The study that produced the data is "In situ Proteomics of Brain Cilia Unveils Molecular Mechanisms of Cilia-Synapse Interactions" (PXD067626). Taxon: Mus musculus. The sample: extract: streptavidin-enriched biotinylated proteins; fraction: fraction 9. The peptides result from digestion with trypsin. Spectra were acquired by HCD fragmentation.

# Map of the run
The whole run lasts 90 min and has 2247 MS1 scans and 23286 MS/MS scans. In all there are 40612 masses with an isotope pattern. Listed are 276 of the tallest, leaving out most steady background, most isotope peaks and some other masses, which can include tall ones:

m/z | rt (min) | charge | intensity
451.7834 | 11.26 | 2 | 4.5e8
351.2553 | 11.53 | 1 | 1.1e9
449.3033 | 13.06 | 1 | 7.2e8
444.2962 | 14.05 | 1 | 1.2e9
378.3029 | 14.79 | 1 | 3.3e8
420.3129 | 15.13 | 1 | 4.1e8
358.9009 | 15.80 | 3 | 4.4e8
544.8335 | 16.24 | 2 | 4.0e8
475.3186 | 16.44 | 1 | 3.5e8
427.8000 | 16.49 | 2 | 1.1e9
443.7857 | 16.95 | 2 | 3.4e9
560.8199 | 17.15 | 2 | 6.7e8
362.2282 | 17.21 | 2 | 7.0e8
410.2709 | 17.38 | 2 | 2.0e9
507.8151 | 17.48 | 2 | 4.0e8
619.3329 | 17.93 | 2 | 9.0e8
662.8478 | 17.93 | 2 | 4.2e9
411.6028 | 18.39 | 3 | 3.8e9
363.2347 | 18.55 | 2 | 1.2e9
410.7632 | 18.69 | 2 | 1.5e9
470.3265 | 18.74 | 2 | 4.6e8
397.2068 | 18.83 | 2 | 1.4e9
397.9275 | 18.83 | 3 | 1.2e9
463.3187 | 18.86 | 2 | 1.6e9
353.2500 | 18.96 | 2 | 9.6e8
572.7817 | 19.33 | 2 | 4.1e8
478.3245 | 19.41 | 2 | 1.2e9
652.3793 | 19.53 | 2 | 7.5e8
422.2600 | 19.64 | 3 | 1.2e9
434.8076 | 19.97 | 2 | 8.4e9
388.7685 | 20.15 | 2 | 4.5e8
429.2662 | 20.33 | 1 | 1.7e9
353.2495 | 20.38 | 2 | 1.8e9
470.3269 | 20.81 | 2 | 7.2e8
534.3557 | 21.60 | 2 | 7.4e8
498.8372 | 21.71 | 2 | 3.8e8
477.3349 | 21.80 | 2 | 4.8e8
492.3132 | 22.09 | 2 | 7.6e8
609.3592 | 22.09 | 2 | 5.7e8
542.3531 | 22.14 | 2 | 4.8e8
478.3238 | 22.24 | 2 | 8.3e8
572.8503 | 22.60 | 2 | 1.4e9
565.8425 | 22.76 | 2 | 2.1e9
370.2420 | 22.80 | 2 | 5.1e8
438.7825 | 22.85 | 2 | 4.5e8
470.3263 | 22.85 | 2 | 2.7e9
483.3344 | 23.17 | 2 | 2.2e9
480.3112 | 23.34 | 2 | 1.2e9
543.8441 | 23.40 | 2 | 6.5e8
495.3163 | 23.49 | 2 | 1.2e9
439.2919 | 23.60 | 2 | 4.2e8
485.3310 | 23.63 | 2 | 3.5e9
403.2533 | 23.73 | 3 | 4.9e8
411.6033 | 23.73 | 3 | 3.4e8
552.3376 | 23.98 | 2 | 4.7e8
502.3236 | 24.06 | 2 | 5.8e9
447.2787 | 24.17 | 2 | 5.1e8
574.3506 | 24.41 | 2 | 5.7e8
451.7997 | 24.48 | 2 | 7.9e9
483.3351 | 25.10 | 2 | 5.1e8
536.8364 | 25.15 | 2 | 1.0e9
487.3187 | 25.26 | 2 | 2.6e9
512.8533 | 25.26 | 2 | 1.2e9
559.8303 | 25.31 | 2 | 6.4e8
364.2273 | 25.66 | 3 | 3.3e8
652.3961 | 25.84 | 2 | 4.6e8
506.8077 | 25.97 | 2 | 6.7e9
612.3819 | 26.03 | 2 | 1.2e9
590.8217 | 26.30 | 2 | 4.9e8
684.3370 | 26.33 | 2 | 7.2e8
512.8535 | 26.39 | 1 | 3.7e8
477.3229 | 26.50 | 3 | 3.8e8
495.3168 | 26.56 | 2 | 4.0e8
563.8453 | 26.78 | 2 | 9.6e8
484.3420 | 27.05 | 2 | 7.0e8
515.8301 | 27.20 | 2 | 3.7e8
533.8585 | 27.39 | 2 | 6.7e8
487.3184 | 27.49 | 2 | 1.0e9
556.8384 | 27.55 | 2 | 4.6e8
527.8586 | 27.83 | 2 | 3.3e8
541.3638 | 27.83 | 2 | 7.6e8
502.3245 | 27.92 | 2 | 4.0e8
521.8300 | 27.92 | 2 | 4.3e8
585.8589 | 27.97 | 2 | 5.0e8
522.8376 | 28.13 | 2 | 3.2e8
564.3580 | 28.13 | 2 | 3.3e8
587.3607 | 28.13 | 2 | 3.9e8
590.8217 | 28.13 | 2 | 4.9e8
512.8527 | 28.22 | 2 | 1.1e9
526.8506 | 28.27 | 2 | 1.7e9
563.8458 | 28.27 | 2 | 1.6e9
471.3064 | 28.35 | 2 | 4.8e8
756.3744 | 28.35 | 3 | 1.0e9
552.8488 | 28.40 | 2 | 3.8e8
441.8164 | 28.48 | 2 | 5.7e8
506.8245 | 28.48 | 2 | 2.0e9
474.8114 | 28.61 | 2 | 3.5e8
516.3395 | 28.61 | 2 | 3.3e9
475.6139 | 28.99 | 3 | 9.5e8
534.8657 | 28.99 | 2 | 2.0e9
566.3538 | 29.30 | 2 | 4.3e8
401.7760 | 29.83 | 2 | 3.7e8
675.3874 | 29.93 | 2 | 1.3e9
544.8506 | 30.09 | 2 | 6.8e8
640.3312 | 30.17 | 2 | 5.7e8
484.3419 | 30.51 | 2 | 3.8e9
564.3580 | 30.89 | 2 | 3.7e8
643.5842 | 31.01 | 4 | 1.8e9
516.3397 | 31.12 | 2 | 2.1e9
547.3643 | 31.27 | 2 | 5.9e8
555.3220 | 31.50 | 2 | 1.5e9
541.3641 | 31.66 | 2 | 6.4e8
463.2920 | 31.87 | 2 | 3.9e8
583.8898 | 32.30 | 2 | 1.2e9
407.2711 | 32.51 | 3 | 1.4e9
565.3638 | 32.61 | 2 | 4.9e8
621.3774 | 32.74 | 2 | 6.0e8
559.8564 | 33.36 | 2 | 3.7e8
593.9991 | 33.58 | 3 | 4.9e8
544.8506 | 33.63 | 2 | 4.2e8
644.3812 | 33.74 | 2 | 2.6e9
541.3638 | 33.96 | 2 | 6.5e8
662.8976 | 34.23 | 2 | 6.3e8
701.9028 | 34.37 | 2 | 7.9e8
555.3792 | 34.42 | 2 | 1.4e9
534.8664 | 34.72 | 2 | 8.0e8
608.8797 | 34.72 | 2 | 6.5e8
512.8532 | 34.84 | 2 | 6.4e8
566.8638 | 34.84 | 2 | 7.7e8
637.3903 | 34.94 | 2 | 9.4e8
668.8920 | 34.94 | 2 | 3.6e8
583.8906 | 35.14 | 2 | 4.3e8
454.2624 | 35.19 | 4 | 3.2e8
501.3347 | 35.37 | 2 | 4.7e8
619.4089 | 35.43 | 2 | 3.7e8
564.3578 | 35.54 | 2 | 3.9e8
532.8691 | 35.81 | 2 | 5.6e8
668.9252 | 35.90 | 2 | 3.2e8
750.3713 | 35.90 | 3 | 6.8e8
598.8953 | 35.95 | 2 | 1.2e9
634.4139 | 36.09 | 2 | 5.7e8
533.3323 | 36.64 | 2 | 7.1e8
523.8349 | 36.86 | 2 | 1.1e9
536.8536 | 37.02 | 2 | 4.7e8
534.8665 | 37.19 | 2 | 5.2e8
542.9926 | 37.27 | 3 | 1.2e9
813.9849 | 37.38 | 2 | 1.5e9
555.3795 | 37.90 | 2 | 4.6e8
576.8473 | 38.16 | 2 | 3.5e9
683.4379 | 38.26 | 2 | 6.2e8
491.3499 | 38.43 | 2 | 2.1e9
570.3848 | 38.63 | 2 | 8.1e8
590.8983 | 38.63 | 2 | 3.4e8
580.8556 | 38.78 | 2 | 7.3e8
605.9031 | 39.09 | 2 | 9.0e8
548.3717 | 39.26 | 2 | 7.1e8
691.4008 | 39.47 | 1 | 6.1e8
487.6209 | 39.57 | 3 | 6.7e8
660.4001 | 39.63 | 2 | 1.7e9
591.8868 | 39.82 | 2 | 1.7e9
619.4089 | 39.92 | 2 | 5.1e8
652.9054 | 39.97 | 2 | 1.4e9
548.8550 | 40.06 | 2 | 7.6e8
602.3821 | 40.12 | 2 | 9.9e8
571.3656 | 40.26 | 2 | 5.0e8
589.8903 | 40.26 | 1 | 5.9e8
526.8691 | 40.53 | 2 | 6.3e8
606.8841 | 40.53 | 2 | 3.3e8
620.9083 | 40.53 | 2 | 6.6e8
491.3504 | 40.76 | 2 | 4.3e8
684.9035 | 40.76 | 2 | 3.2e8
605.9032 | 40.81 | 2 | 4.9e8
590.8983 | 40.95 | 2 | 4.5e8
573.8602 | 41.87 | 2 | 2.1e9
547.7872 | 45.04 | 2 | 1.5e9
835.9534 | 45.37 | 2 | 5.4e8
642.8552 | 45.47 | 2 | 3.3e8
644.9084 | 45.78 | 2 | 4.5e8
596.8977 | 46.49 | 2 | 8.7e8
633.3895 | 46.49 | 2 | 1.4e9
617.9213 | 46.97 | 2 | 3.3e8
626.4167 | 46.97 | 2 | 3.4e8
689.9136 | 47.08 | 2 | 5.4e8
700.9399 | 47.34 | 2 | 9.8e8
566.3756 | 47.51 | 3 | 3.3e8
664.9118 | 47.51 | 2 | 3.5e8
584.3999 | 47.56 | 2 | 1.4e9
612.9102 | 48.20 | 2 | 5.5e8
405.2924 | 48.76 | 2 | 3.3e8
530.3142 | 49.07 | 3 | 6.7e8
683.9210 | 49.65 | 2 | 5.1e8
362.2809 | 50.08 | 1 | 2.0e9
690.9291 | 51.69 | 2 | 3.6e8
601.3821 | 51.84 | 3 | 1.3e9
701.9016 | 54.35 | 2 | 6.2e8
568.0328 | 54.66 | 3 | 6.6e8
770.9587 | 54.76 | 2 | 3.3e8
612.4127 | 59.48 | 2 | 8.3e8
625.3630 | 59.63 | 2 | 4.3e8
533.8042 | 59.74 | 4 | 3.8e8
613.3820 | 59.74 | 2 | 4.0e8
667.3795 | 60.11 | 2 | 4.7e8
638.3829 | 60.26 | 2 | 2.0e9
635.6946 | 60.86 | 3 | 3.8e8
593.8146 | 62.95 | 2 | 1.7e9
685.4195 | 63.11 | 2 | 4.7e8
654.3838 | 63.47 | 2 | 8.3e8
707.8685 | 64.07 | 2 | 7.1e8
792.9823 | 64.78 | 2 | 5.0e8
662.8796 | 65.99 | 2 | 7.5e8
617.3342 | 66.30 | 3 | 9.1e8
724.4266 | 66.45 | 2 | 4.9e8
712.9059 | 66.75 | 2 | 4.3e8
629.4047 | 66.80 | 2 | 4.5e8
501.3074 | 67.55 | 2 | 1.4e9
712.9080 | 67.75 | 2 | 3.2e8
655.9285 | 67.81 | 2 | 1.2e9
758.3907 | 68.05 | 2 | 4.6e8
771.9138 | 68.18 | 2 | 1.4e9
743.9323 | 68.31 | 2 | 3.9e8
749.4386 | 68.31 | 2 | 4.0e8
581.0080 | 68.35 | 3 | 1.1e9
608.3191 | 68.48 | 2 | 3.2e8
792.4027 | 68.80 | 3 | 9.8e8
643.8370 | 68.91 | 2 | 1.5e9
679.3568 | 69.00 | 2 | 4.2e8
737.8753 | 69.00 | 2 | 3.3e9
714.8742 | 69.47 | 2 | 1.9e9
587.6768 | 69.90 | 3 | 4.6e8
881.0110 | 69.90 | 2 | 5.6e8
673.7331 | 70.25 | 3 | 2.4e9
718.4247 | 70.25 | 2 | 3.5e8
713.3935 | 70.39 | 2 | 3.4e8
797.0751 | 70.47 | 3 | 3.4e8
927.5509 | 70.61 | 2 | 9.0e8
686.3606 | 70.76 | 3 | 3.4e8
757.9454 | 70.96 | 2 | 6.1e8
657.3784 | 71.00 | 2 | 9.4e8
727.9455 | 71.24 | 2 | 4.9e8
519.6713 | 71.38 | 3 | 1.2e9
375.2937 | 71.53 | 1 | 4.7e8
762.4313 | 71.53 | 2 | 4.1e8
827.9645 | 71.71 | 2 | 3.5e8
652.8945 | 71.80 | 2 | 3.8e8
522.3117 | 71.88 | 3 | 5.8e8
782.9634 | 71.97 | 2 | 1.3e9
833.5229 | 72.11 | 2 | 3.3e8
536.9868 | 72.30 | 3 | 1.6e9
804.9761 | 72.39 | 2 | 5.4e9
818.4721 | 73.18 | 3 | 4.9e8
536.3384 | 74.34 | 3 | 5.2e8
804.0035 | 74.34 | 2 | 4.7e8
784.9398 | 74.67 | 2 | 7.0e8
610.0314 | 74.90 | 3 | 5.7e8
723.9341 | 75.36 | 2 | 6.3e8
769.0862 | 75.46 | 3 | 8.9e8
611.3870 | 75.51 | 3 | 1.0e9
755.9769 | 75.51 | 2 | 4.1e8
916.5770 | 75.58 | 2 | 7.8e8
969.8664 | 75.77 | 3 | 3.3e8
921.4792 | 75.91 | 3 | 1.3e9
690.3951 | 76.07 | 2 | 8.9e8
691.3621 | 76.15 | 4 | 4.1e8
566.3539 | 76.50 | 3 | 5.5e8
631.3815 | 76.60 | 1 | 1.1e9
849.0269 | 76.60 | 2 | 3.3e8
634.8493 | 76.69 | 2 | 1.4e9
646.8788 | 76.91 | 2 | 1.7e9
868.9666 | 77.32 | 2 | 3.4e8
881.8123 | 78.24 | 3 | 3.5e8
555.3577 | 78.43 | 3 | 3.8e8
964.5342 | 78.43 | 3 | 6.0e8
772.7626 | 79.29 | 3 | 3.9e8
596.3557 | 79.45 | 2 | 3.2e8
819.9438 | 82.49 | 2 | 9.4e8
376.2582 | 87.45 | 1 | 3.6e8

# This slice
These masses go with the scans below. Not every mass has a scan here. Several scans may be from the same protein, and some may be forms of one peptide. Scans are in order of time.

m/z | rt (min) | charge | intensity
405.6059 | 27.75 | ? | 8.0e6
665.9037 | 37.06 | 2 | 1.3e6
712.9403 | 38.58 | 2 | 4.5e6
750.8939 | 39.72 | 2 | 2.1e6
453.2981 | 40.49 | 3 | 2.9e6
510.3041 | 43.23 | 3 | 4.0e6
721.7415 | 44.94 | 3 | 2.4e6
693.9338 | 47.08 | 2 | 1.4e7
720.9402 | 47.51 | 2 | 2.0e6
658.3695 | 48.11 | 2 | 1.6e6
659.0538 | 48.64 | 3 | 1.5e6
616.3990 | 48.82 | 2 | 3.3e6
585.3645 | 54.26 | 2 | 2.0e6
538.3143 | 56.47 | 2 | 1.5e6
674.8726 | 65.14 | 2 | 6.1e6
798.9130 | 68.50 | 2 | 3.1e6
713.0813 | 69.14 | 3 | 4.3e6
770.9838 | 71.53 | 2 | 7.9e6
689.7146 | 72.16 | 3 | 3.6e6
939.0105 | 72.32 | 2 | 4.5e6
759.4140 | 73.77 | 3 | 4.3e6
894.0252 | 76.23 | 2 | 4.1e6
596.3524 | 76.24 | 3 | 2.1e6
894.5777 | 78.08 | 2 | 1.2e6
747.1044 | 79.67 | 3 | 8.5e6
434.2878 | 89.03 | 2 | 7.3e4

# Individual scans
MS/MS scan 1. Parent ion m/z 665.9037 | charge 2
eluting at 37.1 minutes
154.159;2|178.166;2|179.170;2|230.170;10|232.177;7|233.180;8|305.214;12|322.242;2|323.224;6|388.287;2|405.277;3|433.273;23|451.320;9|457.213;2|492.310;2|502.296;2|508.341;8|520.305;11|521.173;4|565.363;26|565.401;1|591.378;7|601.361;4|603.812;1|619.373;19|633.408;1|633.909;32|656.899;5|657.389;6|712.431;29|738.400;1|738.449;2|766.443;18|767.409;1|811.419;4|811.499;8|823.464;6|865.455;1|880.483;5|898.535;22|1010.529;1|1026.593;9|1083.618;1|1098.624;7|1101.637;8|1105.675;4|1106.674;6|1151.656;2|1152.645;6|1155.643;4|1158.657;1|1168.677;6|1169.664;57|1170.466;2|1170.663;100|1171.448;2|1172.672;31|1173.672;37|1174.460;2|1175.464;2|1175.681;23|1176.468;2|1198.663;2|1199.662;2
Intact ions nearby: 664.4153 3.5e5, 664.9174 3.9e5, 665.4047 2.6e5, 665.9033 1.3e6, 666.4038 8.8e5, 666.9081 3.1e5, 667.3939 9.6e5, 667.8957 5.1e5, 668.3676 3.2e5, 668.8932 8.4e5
Fragment ions:
mz,ion
451.320,y(1) +K(tmtpro)
508.341,y(2) +G
565.363,y(3) +G
712.431,y(4) +F
811.499,y(5) +V
898.535,y(6) +S
433.273,b(1) +(tmtpro)-Q
520.305,b(2) +S
619.373,b(3) +V
766.443,b(4) +F
823.464,b(5) +G
880.483,b(6) +G
502.296,b(2)-H2O
601.361,b(3)-H2O
405.277,a(1)
492.310,a(2)
591.378,a(3)
738.449,a(4)
656.899,p-H2O++
657.389,p-NH3++
305.214,tag ion
Candidates, best first:
- (tmtpro)-QSVFGGK(tmtpro) - near certain, 99%
Source protein: Amyloid protein-binding protein 2 (Appbp2, Q9DAX9)

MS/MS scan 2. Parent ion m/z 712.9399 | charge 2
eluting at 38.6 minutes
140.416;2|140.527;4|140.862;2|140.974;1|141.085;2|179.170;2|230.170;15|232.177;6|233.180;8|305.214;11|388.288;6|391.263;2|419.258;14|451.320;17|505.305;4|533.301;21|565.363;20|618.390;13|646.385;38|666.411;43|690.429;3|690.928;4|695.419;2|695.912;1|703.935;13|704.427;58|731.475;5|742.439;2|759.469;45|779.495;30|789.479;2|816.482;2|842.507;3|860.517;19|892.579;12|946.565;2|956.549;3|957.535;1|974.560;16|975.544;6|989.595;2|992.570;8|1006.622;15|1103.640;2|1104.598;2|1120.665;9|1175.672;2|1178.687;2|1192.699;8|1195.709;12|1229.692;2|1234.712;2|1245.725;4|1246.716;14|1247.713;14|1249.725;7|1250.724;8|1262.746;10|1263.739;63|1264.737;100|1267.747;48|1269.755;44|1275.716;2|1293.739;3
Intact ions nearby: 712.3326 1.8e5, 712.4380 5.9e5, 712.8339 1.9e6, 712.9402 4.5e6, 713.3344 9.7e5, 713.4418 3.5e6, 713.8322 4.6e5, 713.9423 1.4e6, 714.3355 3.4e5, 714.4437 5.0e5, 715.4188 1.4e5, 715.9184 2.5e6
Fragment ions:
mz,ion
451.320,y(1) +K(tmtpro)
565.363,y(2) +N
666.411,y(3) +T
779.495,y(4) +L
892.579,y(5) +L
1006.622,y(6) +N
419.258,b(1) +(tmtpro)-N
533.301,b(2) +N
646.385,b(3) +L
759.469,b(4) +L
860.517,b(5) +T
974.560,b(6) +N
989.595,y(6)-NH3
742.439,b(4)-NH3
842.507,b(5)-H2O
956.549,b(6)-H2O
957.535,b(6)-NH3
391.263,a(1)
505.305,a(2)
618.390,a(3)
731.475,a(4)
946.565,a(6)
703.935,p-H2O++
704.427,p-NH3++
305.214,tag ion
Candidates, best first:
- (tmtpro)-NNLLTNK(tmtpro) - near certain, 99%
Source protein: Guanine deaminase (Gda, Q9R111)

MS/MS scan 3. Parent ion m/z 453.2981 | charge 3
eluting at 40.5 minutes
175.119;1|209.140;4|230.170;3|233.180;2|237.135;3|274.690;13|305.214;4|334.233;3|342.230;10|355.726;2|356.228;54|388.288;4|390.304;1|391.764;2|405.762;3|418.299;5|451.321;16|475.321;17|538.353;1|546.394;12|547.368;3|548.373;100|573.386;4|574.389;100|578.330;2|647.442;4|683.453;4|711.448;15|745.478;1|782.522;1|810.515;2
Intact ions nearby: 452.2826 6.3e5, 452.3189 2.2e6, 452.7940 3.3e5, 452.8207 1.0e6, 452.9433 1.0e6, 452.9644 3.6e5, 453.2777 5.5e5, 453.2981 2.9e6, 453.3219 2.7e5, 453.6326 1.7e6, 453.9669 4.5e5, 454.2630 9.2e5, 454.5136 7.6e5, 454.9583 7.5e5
Fragment ions:
mz,ion
451.321,y(1) +K(tmtpro)
548.373,y(2) +P
274.690,y(2)++
647.442,y(3) +V
418.299,b(1) +(tmtpro)-I
475.321,b(2) +G
574.389,b(3) +V
711.448,b(4) +H
356.228,b(4)++
810.515,b(5) +V
405.762,b(5)++
390.304,a(1)
546.394,a(3)
683.453,a(4)
782.522,a(5)
209.140,int(VH-CO)
237.135,int(VH)
305.214,tag ion
Candidates, best first:
- (tmtpro)-IGVHVPK(tmtpro) - near certain, 99%
Source protein: Anion exchange protein (Slc4a4, E9Q8N8)

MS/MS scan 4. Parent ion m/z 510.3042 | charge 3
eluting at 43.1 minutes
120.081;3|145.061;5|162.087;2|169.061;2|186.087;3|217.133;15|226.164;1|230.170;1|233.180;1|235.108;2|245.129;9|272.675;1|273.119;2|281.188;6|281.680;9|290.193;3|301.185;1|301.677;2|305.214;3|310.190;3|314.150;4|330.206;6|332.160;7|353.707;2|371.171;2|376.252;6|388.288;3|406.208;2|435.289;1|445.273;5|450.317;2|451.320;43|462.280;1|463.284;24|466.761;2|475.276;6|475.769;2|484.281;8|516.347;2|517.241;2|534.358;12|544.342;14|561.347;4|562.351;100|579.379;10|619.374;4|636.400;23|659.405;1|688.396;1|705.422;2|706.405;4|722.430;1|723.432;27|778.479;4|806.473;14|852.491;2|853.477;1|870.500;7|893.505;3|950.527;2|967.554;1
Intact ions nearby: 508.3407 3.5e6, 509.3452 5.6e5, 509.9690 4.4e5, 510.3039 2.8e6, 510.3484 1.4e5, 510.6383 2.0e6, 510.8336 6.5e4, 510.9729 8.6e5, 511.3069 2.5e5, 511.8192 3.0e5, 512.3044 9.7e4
Fragment ions:
mz,ion
451.320,y(1) +K(tmtpro)
226.164,y(1)++
579.379,y(2) +Q
290.193,y(2)++
636.400,y(3) +G
723.432,y(4) +S
870.500,y(5) +F
967.554,y(6) +P
484.281,y(6)++
376.252,b(1) +(tmtpro)-A
463.284,b(2) +S
562.351,b(3) +V
659.405,b(4) +P
806.473,b(5) +F
893.505,b(6) +S
950.527,b(7) +G
281.680,y(2)-NH3++
619.374,y(3)-NH3
310.190,y(3)-NH3++
705.422,y(4)-H2O
706.405,y(4)-NH3
353.707,y(4)-NH3++
852.491,y(5)-H2O
853.477,y(5)-NH3
475.276,y(6)-H2O++
475.769,y(6)-NH3++
445.273,b(2)-H2O
544.342,b(3)-H2O
435.289,a(2)
534.358,a(3)
778.479,a(5)
145.061,int(SG)
186.087,int(GQ)
217.133,int(PF-CO)
235.108,int(FS)
245.129,int(PF)
273.119,int(SGQ)
314.150,int(PFS-H2O)
332.160,int(PFS)
517.241,int(PFSGQ)
120.081,immonium F
305.214,tag ion
Candidates, best first:
- (tmtpro)-ASVPFSGQK(tmtpro) - near certain, 99%
Source protein: Xaa-Pro dipeptidase (Pepd, Q11136)

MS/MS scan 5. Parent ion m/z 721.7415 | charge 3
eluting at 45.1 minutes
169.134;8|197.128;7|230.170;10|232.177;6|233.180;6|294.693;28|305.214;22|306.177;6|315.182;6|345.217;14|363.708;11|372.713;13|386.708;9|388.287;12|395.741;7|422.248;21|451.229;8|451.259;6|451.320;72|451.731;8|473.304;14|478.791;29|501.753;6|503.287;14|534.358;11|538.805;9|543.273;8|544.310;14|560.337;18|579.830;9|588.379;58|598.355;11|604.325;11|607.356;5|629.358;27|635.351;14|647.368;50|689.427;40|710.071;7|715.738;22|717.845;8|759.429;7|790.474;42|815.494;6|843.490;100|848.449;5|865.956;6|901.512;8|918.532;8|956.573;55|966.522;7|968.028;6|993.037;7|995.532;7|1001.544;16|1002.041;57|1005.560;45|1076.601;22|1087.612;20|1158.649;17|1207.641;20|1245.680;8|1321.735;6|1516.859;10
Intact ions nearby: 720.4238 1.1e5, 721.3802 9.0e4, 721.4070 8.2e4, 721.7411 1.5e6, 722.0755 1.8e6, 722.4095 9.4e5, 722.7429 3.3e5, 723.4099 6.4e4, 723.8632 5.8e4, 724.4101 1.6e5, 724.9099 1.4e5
Fragment ions:
mz,ion
451.320,y(1) +K(tmtpro)
588.379,y(2) +H
294.693,y(2)++
689.427,y(3) +T
345.217,y(3)++
790.474,y(4) +T
395.741,y(4)++
918.532,y(5) +Q
1005.560,y(6) +S
503.287,y(6)++
1076.601,y(7) +A
538.805,y(7)++
1207.641,y(8) +M
604.325,y(8)++
1516.859,y(11) +PVI
473.304,b(2) +(tmtpro)-PA
560.337,b(3) +S
647.368,b(4) +S
843.490,b(6) +PV
956.573,b(7) +I
1087.612,b(8) +M
1158.649,b(9) +A
1245.680,b(10) +S
901.512,y(5)-NH3
451.259,y(5)-NH3++
629.358,b(4)-H2O
815.494,a(6)
715.738,p-H2O+++
169.134,int(PV-CO)
197.128,int(PV)
305.214,tag ion
Candidates, best first:
- (tmtpro)-PASSPVIMASQTTHK(tmtpro) - near certain, 99%
Source protein: Coatomer subunit beta' (Copb2, O55029)

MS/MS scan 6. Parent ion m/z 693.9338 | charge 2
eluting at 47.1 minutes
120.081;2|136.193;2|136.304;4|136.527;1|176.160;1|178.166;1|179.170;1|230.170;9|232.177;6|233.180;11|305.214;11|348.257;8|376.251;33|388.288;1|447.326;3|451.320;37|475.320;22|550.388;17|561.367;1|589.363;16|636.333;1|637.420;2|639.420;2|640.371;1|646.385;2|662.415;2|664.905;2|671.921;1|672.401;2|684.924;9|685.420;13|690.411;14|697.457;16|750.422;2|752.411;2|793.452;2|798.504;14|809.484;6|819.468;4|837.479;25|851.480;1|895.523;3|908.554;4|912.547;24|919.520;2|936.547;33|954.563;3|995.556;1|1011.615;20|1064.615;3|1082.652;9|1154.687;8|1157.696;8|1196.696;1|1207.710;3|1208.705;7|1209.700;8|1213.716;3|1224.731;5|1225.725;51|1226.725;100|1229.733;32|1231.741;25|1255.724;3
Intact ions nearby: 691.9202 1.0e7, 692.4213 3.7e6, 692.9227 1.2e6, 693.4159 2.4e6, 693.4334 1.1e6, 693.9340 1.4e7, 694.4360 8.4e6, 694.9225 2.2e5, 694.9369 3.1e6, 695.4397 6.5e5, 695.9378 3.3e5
Fragment ions:
mz,ion
451.320,y(1) +K(tmtpro)
550.388,y(2) +V
697.457,y(3) +F
798.504,y(4) +T
912.547,y(5) +N
1011.615,y(6) +V
376.251,b(1) +(tmtpro)-A
475.320,b(2) +V
589.363,b(3) +N
690.411,b(4) +T
837.479,b(5) +F
936.547,b(6) +V
895.523,y(5)-NH3
672.401,b(4)-H2O
819.468,b(5)-H2O
919.520,b(6)-NH3
348.257,a(1)
447.326,a(2)
561.367,a(3)
662.415,a(4)
809.484,a(5)
908.554,a(6)
684.924,p-H2O++
685.420,p-NH3++
120.081,immonium F
305.214,tag ion
Candidates, best first:
- (tmtpro)-AVNTFVK(tmtpro) - near certain, 99%
Source protein: AP-1 complex subunit beta-1 (Ap1b1, O35643)

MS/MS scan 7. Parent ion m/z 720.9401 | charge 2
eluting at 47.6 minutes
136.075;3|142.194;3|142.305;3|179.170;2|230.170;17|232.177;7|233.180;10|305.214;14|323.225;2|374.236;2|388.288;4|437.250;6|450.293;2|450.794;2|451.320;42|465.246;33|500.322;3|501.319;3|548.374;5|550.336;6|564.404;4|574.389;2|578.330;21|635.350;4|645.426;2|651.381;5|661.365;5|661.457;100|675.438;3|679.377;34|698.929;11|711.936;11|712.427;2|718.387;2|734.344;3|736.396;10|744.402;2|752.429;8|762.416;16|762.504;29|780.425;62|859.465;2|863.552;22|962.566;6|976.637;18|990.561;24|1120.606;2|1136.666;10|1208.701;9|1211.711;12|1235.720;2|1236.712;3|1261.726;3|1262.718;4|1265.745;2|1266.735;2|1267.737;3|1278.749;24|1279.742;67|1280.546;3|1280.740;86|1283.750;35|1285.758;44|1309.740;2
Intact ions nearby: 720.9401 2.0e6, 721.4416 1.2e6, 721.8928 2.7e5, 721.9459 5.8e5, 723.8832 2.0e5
Fragment ions:
mz,ion
451.320,y(1) +K(tmtpro)
564.404,y(2) +I
661.457,y(3) +P
762.504,y(4) +T
863.552,y(5) +T
976.637,y(6) +L
465.246,b(1) +(tmtpro)-C(cam)
578.330,b(2) +L
679.377,b(3) +T
780.425,b(4) +T
990.561,b(6) +PI
661.365,b(3)-H2O
762.416,b(4)-H2O
859.465,b(5)-H2O
437.250,a(1)
550.336,a(2)
651.381,a(3)
752.429,a(4)
962.566,a(6)
711.936,p-H2O++
712.427,p-NH3++
305.214,tag ion
Candidates, best first:
- (tmtpro)-C(cam)LTTPIK(tmtpro) - near certain, 99%
Source protein: Regulatory-associated protein of mTOR (Rptor, Q8K4Q0)

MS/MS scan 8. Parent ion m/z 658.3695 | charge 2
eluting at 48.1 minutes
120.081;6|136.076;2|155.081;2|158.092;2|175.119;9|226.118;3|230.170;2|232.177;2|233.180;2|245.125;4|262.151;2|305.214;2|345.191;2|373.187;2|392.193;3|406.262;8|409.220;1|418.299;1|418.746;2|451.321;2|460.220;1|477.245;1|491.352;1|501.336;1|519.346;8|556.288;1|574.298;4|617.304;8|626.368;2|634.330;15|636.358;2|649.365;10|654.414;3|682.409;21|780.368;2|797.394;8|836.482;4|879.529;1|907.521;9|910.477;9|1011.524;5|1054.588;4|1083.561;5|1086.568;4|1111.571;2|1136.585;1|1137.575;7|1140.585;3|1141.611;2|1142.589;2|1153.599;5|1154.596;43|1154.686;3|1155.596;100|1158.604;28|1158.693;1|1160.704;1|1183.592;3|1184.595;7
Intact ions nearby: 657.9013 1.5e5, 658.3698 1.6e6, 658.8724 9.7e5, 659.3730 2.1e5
Fragment ions:
mz,ion
175.119,y(1) +R
262.151,y(2) +S
409.220,y(3) +F
634.330,y(6) +PGA
797.394,y(7) +Y
910.477,y(8) +L
406.262,b(1) +(tmtpro)-T
519.346,b(2) +L
682.409,b(3) +Y
836.482,b(5) +PG
907.521,b(6) +A
1054.588,b(7) +F
1141.611,b(8) +S
158.092,y(1)-NH3
245.125,y(2)-NH3
392.193,y(3)-NH3
617.304,y(6)-NH3
780.368,y(7)-NH3
501.336,b(2)-H2O
491.352,a(2)
654.414,a(3)
879.529,a(6)
649.365,p-H2O++
226.118,int(PGA)
373.187,int(PGAF)
460.220,int(PGAFS)
120.081,immonium F
136.076,immonium Y
305.214,tag ion
Candidates, best first:
- (tmtpro)-TLYPGAFSR - near certain, 99%
Source protein: MMS19 nucleotide excision repair protein homolog (Mms19, Q9D071)

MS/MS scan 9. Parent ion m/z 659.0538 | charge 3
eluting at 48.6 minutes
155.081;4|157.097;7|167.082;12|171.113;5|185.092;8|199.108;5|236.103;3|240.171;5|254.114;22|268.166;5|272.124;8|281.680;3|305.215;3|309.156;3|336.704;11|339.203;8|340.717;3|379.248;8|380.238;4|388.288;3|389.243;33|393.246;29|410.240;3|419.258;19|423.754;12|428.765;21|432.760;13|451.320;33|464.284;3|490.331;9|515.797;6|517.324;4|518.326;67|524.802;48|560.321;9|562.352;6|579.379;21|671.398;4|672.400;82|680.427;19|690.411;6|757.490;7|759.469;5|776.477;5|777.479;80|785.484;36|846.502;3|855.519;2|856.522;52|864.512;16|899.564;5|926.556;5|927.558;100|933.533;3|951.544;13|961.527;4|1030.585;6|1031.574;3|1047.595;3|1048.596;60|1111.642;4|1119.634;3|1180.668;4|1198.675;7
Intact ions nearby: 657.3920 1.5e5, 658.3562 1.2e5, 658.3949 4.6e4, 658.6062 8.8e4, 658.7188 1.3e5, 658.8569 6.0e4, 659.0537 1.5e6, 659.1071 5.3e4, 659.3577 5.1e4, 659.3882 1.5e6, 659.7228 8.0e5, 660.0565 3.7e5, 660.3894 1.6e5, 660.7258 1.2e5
Fragment ions:
mz,ion
451.320,y(1) +K(tmtpro)
579.379,y(2) +Q
680.427,y(3) +T
340.717,y(3)++
777.479,y(4) +P
389.243,y(4)++
864.512,y(5) +S
432.760,y(5)++
951.544,y(6) +S
1048.596,y(7) +P
524.802,y(7)++
1119.634,y(8) +A
560.321,y(8)++
419.258,b(1) +(tmtpro)-N
518.326,b(2) +V
672.400,b(4) +PG
785.484,b(5) +L
856.522,b(6) +A
927.558,b(7) +A
1111.642,b(9) +PS
1198.675,b(10) +S
562.352,y(2)-NH3
281.680,y(2)-NH3++
759.469,y(4)-H2O
380.238,y(4)-H2O++
846.502,y(5)-H2O
423.754,y(5)-H2O++
933.533,y(6)-H2O
1030.585,y(7)-H2O
1031.574,y(7)-NH3
515.797,y(7)-H2O++
1180.668,b(10)-H2O
490.331,a(2)
757.490,a(5)
899.564,a(7)
155.081,int(PG)
157.097,int(PS-CO)
167.082,int(PS-H2O)
171.113,int(GL)
185.092,int(PS)
199.108,int(PT)
254.114,int(PSS-H2O)
268.166,int(PGL)
272.124,int(PSS)
339.203,int(PGLA)
410.240,int(PGLAA)
305.215,tag ion
Candidates, best first:
- (tmtpro)-NVPGLAAPSSPTQK(tmtpro) - near certain, 99%
Source protein: Serine/threonine-protein phosphatase 6 regulatory subunit 2 (Ppp6r2, Q8R3Q2)

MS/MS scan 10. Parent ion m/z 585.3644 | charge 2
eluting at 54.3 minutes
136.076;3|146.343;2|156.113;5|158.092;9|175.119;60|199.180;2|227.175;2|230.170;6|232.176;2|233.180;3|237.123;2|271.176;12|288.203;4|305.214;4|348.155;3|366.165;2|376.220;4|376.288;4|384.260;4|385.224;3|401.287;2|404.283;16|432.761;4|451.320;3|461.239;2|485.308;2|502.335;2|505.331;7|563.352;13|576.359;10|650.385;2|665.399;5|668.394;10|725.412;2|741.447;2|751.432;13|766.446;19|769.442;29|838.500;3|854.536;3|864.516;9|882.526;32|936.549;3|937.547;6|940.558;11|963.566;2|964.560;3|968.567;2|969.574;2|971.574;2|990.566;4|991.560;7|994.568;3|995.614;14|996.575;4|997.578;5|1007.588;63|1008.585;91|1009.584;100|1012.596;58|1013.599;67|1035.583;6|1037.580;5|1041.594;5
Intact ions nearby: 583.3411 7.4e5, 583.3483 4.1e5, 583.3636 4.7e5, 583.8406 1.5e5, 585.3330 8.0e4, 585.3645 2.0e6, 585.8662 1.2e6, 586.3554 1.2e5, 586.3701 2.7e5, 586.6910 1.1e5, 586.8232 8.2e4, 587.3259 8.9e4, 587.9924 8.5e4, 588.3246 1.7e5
Fragment ions:
mz,ion
175.119,y(1) +R
288.203,y(2) +L
401.287,y(3) +L
502.335,y(4) +T
665.399,y(5) +Y
766.446,y(6) +T
404.283,b(1) +(tmtpro)-V
505.331,b(2) +T
668.394,b(3) +Y
769.442,b(4) +T
882.526,b(5) +L
995.614,b(6) +L
158.092,y(1)-NH3
271.176,y(2)-NH3
384.260,y(3)-NH3
485.308,y(4)-NH3
650.385,b(3)-H2O
751.432,b(4)-H2O
864.516,b(5)-H2O
376.288,a(1)
741.447,a(4)
854.536,a(5)
576.359,p-H2O++
348.155,int(TYT-H2O)
366.165,int(TYT)
136.076,immonium Y
305.214,tag ion
Candidates, best first:
- (tmtpro)-VTYTLLR - near certain, 99%
Source protein: Anion exchange protein (Slc4a4, E9Q8N8)

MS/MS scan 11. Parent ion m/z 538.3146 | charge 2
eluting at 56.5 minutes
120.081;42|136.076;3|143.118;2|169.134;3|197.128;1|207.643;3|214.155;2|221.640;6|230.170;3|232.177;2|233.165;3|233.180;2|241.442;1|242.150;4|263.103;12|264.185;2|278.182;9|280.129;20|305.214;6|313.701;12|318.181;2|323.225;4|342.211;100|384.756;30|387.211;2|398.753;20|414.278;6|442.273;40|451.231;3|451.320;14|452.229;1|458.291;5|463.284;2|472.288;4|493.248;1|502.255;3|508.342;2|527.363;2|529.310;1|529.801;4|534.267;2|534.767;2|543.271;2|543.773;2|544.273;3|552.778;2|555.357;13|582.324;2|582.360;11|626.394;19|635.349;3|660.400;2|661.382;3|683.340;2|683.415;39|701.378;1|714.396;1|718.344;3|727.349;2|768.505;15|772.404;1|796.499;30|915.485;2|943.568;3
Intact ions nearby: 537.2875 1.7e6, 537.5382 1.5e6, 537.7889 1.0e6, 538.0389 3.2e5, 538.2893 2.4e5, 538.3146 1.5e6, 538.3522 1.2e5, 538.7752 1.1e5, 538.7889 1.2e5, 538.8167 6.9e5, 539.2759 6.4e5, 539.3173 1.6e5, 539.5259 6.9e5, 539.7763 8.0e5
Fragment ions:
mz,ion
280.129,y(2) +FN
442.273,b(1) +(tmtpro)-H
555.357,b(2) +L
626.394,b(3) +A
683.415,b(4) +G
342.211,b(4)++
796.499,b(5) +L
398.753,b(5)++
943.568,b(6) +F
472.288,b(6)++
263.103,y(2)-NH3
463.284,b(6)-H2O++
414.278,a(1)
527.363,a(2)
768.505,a(5)
529.310,p-H2O++
529.801,p-NH3++
242.150,int(LAG)
318.181,int(GLF)
120.081,immonium F
305.214,tag ion
Candidates, best first:
- (tmtpro)-HLAGLFN - very likely, 95%
Source protein: Proteasome activator complex subunit 4 (Psme4, Q5SSW2)

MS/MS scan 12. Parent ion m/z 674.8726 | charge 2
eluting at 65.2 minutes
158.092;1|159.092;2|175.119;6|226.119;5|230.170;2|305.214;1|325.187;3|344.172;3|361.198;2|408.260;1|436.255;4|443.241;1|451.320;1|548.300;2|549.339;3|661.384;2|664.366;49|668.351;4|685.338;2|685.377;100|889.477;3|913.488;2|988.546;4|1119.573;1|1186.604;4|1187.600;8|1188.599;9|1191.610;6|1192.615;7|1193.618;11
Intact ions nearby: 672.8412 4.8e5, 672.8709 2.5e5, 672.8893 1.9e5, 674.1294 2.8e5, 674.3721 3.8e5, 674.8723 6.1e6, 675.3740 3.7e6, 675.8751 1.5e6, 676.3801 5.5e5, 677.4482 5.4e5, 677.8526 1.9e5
Fragment ions:
mz,ion
175.119,y(1) +R
361.198,y(2) +W
685.377,y(5) +PQV
913.488,y(7) +LD
436.255,b(1) +(tmtpro)-M
549.339,b(2) +L
664.366,b(3) +D
889.477,b(5) +PQ
988.546,b(6) +V
158.092,y(1)-NH3
344.172,y(2)-NH3
443.241,y(3)-NH3
668.351,y(5)-NH3
408.260,a(1)
226.119,int(PQ)
325.187,int(PQV)
159.092,immonium W
305.214,tag ion
Candidates, best first:
- (tmtpro)-MLDPQVWR - near certain, 99%
Source protein: Sodium-dependent neutral amino acid transporter SLC6A17 (Slc6a17, Q8BJI1)

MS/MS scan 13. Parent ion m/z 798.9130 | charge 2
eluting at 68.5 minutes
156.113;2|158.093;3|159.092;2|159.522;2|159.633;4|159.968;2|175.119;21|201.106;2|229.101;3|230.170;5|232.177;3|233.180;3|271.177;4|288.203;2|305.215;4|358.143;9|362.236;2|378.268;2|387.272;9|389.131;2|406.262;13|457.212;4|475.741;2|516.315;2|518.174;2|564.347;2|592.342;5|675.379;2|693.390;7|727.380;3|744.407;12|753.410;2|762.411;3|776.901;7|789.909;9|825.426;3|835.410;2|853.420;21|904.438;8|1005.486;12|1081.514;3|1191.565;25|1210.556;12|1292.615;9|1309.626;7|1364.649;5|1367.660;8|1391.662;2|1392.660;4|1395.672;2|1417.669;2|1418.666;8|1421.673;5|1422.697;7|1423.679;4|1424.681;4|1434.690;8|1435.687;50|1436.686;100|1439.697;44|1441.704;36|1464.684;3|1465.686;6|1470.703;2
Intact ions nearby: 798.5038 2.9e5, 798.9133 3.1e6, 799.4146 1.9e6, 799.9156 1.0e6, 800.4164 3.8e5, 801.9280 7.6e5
Fragment ions:
mz,ion
175.119,y(1) +R
288.203,y(2) +L
387.272,y(3) +V
516.315,y(4) +E
744.407,y(6) +PM
904.438,y(7) +C(cam)
1005.486,y(8) +T
1191.565,y(9) +W
406.262,b(1) +(tmtpro)-T
592.342,b(2) +W
693.390,b(3) +T
853.420,b(4) +C(cam)
1081.514,b(6) +PM
1210.556,b(7) +E
1309.626,b(8) +V
1422.697,b(9) +L
158.093,y(1)-NH3
271.177,y(2)-NH3
727.380,y(6)-NH3
675.379,b(3)-H2O
835.410,b(4)-H2O
378.268,a(1)
564.347,a(2)
825.426,a(4)
789.909,p-H2O++
358.143,int(PME)
389.131,int(C(cam)PM)
457.212,int(PMEV)
518.174,int(C(cam)PME)
159.092,immonium W
305.215,tag ion
Candidates, best first:
- (tmtpro)-TWTC(cam)PMEVLR - near certain, 99%
Source protein: Guanine deaminase (Gda, Q9R111)

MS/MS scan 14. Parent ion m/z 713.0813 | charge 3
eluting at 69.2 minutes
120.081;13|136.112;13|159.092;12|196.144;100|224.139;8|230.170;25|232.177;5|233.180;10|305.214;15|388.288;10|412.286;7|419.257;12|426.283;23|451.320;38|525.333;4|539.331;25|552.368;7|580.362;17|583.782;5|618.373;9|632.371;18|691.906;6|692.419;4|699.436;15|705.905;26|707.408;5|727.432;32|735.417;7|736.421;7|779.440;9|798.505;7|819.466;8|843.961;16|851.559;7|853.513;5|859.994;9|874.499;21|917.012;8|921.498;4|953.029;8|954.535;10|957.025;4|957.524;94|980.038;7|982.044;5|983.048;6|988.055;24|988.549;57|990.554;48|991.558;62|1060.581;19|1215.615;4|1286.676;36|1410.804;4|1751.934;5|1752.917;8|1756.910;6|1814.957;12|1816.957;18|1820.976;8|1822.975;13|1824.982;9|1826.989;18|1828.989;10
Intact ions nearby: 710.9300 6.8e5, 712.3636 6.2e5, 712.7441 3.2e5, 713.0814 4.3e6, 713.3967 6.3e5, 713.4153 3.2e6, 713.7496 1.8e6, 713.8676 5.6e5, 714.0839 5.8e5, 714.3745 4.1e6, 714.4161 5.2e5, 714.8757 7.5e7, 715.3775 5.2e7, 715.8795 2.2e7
Fragment ions:
mz,ion
451.320,y(1) +K(tmtpro)
580.362,y(2) +E
727.432,y(3) +F
874.499,y(4) +F
1060.581,y(5) +W
1286.676,y(7) +PE
859.994,y(8)++ +K(tmtpro)
419.257,b(1) +(tmtpro)-N
851.559,b(2) +K(tmtpro)
426.283,b(2)++
539.331,b(4)++ +PE
632.371,b(5)++ +W
1410.804,b(6) +F
705.905,b(6)++
779.440,b(7)++ +F
843.961,b(8)++ +E
707.408,p-NH3+++
120.081,immonium F
159.092,immonium W
305.214,tag ion
Candidates, best first:
- (tmtpro)-NK(tmtpro)PEWFFEK(tmtpro) - near certain, 99%
Source protein: Glutathione S-transferase omega-1 (Gsto1, O09131)

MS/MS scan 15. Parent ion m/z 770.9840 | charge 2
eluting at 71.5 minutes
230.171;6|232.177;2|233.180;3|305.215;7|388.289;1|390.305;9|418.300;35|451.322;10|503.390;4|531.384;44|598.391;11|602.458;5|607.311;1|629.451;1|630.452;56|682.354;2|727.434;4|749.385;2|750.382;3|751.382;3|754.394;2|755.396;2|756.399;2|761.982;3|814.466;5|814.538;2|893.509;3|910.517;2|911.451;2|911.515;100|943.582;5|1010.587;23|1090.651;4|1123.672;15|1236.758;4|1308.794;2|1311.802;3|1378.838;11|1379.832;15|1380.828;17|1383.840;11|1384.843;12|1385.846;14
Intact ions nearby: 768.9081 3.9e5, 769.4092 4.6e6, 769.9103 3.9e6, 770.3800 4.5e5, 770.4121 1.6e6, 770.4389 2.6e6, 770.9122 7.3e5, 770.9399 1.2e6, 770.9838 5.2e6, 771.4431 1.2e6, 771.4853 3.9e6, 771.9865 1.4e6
Fragment ions:
mz,ion
451.322,y(1) +K(tmtpro)
598.391,y(2) +F
727.434,y(3) +E
814.466,y(4) +S
911.515,y(5) +P
1010.587,y(6) +V
1123.672,y(7) +I
418.300,b(1) +(tmtpro)-L
531.384,b(2) +I
630.452,b(3) +V
814.538,b(5) +PS
943.582,b(6) +E
1090.651,b(7) +F
893.509,y(5)-H2O
390.305,a(1)
503.390,a(2)
602.458,a(3)
761.982,p-H2O++
305.215,tag ion
Candidates, best first:
- (tmtpro)-LIVPSEFK(tmtpro) - near certain, 99%
Source protein: Anion exchange protein (Slc4a4, E9Q8N8)

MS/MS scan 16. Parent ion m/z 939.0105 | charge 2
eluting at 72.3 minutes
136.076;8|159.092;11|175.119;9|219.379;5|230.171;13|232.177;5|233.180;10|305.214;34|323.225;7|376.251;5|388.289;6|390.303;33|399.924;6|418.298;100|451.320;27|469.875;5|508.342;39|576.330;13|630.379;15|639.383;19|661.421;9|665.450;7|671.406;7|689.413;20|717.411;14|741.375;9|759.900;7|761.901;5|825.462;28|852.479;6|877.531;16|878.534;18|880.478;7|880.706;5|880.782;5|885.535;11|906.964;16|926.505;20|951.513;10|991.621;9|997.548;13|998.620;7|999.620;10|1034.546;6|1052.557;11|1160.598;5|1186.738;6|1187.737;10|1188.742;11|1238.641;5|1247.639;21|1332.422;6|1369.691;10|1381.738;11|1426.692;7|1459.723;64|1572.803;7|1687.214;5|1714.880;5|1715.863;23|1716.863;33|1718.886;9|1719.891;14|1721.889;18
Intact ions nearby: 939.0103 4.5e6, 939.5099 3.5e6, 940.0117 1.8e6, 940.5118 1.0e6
Fragment ions:
mz,ion
451.320,y(1) +K(tmtpro)
508.342,y(2) +G
639.383,y(3) +M
825.462,y(4) +W
926.505,y(5) +T
997.548,y(6) +A
1160.598,y(7) +Y
1247.639,y(8) +S
1459.723,y(10) +PD
418.298,b(1) +(tmtpro)-L
630.379,b(3) +PD
717.411,b(4) +S
880.478,b(5) +Y
951.513,b(6) +A
1052.557,b(7) +T
1238.641,b(8) +W
1369.691,b(9) +M
1426.692,b(10) +G
1034.546,b(7)-H2O
390.303,a(1)
689.413,a(4)
852.479,a(5)
136.076,immonium Y
159.092,immonium W
305.214,tag ion
Candidates, best first:
- (tmtpro)-LPDSYATWMGK(tmtpro) - near certain, 99%
Source protein: Xaa-Pro dipeptidase (Pepd, Q11136)

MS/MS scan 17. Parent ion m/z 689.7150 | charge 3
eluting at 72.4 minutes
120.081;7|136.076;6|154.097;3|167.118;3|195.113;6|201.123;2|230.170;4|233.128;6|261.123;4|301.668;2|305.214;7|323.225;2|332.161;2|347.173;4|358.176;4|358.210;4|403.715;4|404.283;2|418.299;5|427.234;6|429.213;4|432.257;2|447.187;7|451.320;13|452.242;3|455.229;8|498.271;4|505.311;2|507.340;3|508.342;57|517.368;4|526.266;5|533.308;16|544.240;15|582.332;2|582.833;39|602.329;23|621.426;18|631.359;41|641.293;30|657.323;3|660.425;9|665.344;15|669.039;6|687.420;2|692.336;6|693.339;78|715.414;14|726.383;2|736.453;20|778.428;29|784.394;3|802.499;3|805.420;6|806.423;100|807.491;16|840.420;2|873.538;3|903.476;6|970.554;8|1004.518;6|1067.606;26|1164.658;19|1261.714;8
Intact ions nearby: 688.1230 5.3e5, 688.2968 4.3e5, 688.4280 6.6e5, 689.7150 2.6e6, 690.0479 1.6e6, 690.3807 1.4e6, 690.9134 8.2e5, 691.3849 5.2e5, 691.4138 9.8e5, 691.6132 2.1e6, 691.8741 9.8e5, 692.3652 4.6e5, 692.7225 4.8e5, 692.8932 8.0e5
Fragment ions:
mz,ion
451.320,y(1) +K(tmtpro)
508.342,y(2) +G
621.426,y(3) +L
736.453,y(4) +D
807.491,y(5) +A
970.554,y(6) +Y
1067.606,y(7) +P
1164.658,y(8) +P
582.833,y(8)++
1261.714,y(9) +P
631.359,y(9)++
533.308,b(2) +(tmtpro)-PM
693.339,b(3) +C(cam)
806.423,b(4) +I
903.476,b(5) +P
505.311,a(2)
665.344,a(3)
778.428,a(4)
167.118,int(PP-CO)
195.113,int(PP)
233.128,int(PY-CO)
261.123,int(PY)
332.161,int(PYA)
358.176,int(PPY)
429.213,int(PPYA)
447.187,int(PYAD)
455.229,int(PPPY)
526.266,int(PPPYA)
544.240,int(PPYAD)
641.293,int(PPPYAD)
657.323,int(PPYADL)
136.076,immonium Y
305.214,tag ion
Candidates, best first:
- (tmtpro)-PMC(cam)IPPPYADLGK(tmtpro) - near certain, 99%
Source protein: Non-selective voltage-gated ion channel VDAC2 (Vdac2, Q60930)

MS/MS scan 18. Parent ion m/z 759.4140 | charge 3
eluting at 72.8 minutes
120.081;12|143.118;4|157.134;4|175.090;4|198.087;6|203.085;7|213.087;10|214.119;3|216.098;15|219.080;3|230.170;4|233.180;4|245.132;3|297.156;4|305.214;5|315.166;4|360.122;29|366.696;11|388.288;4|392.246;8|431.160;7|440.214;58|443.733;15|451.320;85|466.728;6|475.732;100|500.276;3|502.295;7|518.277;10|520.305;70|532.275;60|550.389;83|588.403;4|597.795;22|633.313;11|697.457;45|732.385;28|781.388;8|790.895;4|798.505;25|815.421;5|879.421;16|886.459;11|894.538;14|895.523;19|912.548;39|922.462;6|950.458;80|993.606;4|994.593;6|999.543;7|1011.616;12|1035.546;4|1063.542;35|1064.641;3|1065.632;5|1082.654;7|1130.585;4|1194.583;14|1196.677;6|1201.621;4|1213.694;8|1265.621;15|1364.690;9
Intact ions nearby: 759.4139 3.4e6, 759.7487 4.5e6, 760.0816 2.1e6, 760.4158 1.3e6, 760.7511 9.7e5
Relative to scan 6, this peptide measures about 889.37 Da heavier. Recurring here: that scan's y(1), y(2), y(3), y(4), y(5) and y(6). Moved by the same mass: scan 6's b(1) to 1265.621 (b(9) here), b(2) to 1364.690 (b(10) here).
Fragment ions:
mz,ion
451.320,y(1) +K(tmtpro)
550.389,y(2) +V
697.457,y(3) +F
798.505,y(4) +T
912.548,y(5) +N
1011.616,y(6) +V
1082.654,y(7) +A
1213.694,y(8) +M
392.246,b(1) +(tmtpro)-S
520.305,b(2) +Q
732.385,b(4) +PD
879.421,b(5) +M(ox)
950.458,b(6) +A
1063.542,b(7) +I
1194.583,b(8) +M
1265.621,b(9) +A
1364.690,b(10) +V
894.538,y(5)-H2O
895.523,y(5)-NH3
993.606,y(6)-H2O
994.593,y(6)-NH3
1064.641,y(7)-H2O
1065.632,y(7)-NH3
1196.677,y(8)-NH3
502.295,b(2)-H2O
815.421,b(5)-CH4SO
886.459,b(6)-CH4SO
999.543,b(7)-CH4SO
1130.585,b(8)-CH4SO
1201.621,b(9)-CH4SO
922.462,a(6)
1035.546,a(7)
175.090,int(MA-CO)
198.087,int(NT-H2O)
203.085,int(MA)
213.087,int(PD)
214.119,int(VN)
216.098,int(NT)
219.080,int(M(ox)A)
245.132,int(IM)
297.156,int(VNT-H2O)
315.166,int(VNT)
360.122,int(PDM(ox))
431.160,int(PDM(ox)A)
120.081,immonium F
305.214,tag ion
Candidates, best first:
- (tmtpro)-SQPDM(ox)AIMAVNTFVK(tmtpro) - near certain, 99%
Source protein: AP-1 complex subunit beta-1 (Ap1b1, O35643)

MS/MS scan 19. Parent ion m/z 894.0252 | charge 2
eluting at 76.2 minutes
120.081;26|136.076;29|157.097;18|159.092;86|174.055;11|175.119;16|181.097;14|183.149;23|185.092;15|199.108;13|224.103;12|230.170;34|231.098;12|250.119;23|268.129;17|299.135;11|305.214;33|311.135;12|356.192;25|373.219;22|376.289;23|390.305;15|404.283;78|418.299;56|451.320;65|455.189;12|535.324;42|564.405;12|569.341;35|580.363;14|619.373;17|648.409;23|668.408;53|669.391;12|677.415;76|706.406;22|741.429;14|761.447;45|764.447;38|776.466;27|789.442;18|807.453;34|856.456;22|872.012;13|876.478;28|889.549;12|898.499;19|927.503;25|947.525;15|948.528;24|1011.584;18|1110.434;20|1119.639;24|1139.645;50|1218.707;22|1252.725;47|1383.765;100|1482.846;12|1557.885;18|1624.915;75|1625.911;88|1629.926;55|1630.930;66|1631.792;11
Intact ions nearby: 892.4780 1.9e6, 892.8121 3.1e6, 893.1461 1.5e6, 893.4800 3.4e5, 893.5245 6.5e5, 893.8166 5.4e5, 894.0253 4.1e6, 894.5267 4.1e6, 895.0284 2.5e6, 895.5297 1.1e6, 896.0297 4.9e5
Fragment ions:
mz,ion
175.119,y(1) +R
373.219,y(3) +PT
569.341,y(5) +PV
668.408,y(6) +V
898.499,y(8) +TE
1011.584,y(9) +L
1139.645,y(11) +GA
1252.725,y(12) +L
1383.765,y(13) +M
404.283,b(1) +(tmtpro)-V
535.324,b(2) +M
648.409,b(3) +L
776.466,b(5) +GA
889.549,b(6) +L
1119.639,b(8) +TE
1218.707,b(9) +V
356.192,y(3)-NH3
376.289,a(1)
305.214,tag ion
Candidates, best first:
- (tmtpro)-VMLGALTEVPVPTR - near certain, 99%
Source protein: Anion exchange protein (Slc4a4, E9Q8N8)

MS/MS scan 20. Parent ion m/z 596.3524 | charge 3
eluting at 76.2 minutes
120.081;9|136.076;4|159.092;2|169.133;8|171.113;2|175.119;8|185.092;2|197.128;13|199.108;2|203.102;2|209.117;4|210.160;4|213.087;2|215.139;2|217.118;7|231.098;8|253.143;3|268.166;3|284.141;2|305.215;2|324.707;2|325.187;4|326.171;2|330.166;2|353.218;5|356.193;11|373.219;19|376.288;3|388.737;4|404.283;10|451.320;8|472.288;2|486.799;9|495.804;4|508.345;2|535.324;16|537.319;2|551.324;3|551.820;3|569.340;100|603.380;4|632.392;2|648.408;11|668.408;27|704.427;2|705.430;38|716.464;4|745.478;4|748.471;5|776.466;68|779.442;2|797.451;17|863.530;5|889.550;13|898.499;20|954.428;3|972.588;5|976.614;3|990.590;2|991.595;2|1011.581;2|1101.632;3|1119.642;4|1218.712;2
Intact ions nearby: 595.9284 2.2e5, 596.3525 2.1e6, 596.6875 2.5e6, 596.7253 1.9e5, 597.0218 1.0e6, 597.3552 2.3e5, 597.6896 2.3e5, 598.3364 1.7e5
Same neutral mass as scan 19, in a different charge state and at about the same time. Shared peaks include scan 19's b(8), b(9), y(1), y(3), y(5), y(6), y(8) and y(9).
Fragment ions:
mz,ion
175.119,y(1) +R
373.219,y(3) +PT
472.288,y(4) +V
569.340,y(5) +P
668.408,y(6) +V
797.451,y(7) +E
898.499,y(8) +T
1011.581,y(9) +L
404.283,b(1) +(tmtpro)-V
535.324,b(2) +M
648.408,b(3) +L
705.430,b(4) +G
776.466,b(5) +A
889.550,b(6) +L
990.590,b(7) +T
1119.642,b(8) +E
1218.712,b(9) +V
356.193,y(3)-NH3
551.324,y(5)-H2O
779.442,y(7)-H2O
972.588,b(7)-H2O
1101.632,b(8)-H2O
376.288,a(1)
748.471,a(5)
169.133,int(VP-CO)
171.113,int(LG)
197.128,int(VP)
199.108,int(PT)
203.102,int(TE-CO)
213.087,int(TE-H2O)
215.139,int(LT)
231.098,int(TE)
326.171,int(EVP)
330.166,int(TEV)
305.215,tag ion
991.595,b(7) 13C
Candidates, best first:
- (tmtpro)-VMLGALTEVPVPTR - near certain, 99%
Source protein: Anion exchange protein (Slc4a4, E9Q8N8)

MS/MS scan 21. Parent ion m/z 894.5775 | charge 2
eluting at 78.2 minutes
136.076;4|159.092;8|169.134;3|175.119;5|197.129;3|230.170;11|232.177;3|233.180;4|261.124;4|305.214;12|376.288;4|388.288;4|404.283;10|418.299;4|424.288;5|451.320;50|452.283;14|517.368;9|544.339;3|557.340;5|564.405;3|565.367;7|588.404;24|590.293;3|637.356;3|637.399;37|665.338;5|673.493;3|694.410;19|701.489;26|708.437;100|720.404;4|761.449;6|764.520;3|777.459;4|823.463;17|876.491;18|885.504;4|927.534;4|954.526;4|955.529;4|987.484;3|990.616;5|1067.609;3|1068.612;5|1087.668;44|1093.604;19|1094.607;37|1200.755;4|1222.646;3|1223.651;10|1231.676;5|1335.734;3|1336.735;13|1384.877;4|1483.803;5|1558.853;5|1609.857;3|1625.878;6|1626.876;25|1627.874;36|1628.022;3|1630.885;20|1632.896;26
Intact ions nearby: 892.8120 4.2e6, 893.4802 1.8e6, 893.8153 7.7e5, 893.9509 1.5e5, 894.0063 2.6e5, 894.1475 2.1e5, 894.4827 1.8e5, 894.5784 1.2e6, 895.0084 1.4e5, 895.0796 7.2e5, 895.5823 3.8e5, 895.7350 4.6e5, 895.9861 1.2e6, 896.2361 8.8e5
Fragment ions:
mz,ion
451.320,y(1) +K(tmtpro)
564.405,y(2) +I
764.520,y(4) +SL
990.616,y(6) +PE
1087.668,y(7) +P
544.339,y(7)++
1200.755,y(8) +L
1384.877,y(10) +LA
404.283,b(1) +(tmtpro)-V
517.368,b(2) +L
588.404,b(3) +A
701.489,b(4) +L
376.288,a(1)
673.493,a(4)
637.356,int(PPESLI)
305.214,tag ion
Candidates, best first:
- (tmtpro)-VLALPPESLIK(tmtpro) - near certain, 99%
Source protein: Probable arginine--tRNA ligase, mitochondrial (Rars2, Q3U186)

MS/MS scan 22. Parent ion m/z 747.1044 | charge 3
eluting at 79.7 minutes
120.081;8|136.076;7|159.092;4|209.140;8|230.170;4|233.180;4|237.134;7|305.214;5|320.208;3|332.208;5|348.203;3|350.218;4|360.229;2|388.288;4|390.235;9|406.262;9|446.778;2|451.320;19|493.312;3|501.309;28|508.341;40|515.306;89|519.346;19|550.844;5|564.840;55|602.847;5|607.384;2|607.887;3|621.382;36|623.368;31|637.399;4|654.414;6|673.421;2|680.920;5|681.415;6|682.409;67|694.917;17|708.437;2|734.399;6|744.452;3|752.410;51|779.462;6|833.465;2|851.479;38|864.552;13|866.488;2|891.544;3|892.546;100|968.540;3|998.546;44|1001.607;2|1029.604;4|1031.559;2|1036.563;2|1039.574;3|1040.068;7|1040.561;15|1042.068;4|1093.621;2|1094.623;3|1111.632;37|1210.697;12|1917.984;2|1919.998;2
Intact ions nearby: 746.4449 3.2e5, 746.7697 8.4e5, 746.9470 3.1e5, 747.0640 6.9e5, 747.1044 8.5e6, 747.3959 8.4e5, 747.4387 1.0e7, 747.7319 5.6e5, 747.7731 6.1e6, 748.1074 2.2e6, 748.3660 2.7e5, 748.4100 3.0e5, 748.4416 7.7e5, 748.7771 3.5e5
Fragment ions:
mz,ion
451.320,y(1) +K(tmtpro)
508.341,y(2) +G
623.368,y(3) +D
752.410,y(4) +E
851.479,y(5) +V
998.546,y(6) +F
1111.632,y(7) +L
1210.697,y(8) +V
406.262,b(1) +(tmtpro)-T
519.346,b(2) +L
682.409,b(3) +Y
779.462,b(4) +P
892.546,b(5) +L
1029.604,b(6) +H
515.306,b(6)++
564.840,b(7)++ +V
621.382,b(8)++ +L
694.917,b(9)++ +F
744.452,b(10)++ +V
866.488,b(12)++ +ED
734.399,y(4)-H2O
833.465,y(5)-H2O
1093.621,y(7)-H2O
654.414,a(3)
864.552,a(5)
1001.607,a(6)
209.140,int(HV-CO)
237.134,int(HV)
348.203,int(PLH)
350.218,int(LHV)
360.229,int(VLF)
120.081,immonium F
136.076,immonium Y
305.214,tag ion
1094.623,y(7)-H2O 13C
Candidates, best first:
- (tmtpro)-TLYPLHVLFVEDGK(tmtpro) - near certain, 99%
Source protein: AP-1 complex subunit beta-1 (Ap1b1, O35643)

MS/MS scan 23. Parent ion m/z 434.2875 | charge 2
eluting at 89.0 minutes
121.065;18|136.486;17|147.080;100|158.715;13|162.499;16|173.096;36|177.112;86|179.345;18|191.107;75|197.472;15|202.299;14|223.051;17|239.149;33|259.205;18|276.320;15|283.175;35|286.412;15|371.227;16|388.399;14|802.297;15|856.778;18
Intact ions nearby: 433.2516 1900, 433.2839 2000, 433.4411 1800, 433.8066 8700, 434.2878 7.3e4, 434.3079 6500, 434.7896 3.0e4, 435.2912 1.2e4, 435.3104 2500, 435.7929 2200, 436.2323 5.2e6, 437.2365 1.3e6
Fragment ions: no ion series assigned
Candidates, best first: no peptide assigned

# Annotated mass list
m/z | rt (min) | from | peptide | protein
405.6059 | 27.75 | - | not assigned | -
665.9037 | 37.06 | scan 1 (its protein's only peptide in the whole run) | (tmtpro)-QSVFGGK(tmtpro) | Appbp2 (rests on one peptide)
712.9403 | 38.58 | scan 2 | (tmtpro)-NNLLTNK(tmtpro) | Gda
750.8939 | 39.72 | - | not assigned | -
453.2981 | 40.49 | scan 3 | (tmtpro)-IGVHVPK(tmtpro) | Slc4a4
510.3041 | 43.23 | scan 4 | (tmtpro)-ASVPFSGQK(tmtpro) | Pepd
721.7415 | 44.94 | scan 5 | (tmtpro)-PASSPVIMASQTTHK(tmtpro) | Copb2
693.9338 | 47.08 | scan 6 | (tmtpro)-AVNTFVK(tmtpro) | Ap1b1
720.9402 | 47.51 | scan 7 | (tmtpro)-C(cam)LTTPIK(tmtpro) | Rptor
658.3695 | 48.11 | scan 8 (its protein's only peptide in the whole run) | (tmtpro)-TLYPGAFSR | Mms19 (rests on one peptide)
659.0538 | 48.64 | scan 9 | (tmtpro)-NVPGLAAPSSPTQK(tmtpro) | Ppp6r2
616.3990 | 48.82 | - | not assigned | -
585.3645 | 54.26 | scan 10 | (tmtpro)-VTYTLLR | Slc4a4
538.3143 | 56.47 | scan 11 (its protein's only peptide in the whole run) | (tmtpro)-HLAGLFN | Psme4 (rests on one peptide)
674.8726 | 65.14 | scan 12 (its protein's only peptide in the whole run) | (tmtpro)-MLDPQVWR | Slc6a17 (rests on one peptide)
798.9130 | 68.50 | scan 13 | (tmtpro)-TWTC(cam)PMEVLR | Gda
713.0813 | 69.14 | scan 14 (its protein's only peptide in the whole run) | (tmtpro)-NK(tmtpro)PEWFFEK(tmtpro) | Gsto1 (rests on one peptide)
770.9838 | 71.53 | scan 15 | (tmtpro)-LIVPSEFK(tmtpro) | Slc4a4
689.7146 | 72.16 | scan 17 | (tmtpro)-PMC(cam)IPPPYADLGK(tmtpro) | Vdac2
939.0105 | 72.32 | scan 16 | (tmtpro)-LPDSYATWMGK(tmtpro) | Pepd
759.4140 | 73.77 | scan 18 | (tmtpro)-SQPDM(ox)AIMAVNTFVK(tmtpro) | Ap1b1
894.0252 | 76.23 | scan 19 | (tmtpro)-VMLGALTEVPVPTR | Slc4a4
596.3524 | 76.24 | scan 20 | (tmtpro)-VMLGALTEVPVPTR | Slc4a4
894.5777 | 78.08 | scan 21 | (tmtpro)-VLALPPESLIK(tmtpro) | Rars2
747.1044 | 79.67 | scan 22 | (tmtpro)-TLYPLHVLFVEDGK(tmtpro) | Ap1b1
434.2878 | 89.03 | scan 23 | not assigned | -

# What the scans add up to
- Scans 2 and 13: 2 peptides of Guanine deaminase (Gda, Q9R111). These scans cover residues 21-30 and 268-274 of its 454 residues.
- Scans 3, 10, 15, 19 and 20: 4 peptides of Anion exchange protein (Slc4a4, E9Q8N8). These scans cover residues 31-37, 204-210, 309-322 and 753-760 of its 1094 residues.
- Scans 4 and 16: 2 peptides of Xaa-Pro dipeptidase (Pepd, Q11136). These scans cover residues 100-110 and 485-493 of its 493 residues.
- Scans 6, 18 and 22: 3 peptides of AP-1 complex subunit beta-1 (Ap1b1, O35643). These scans cover residues 79-93 and 824-837 of its 943 residues.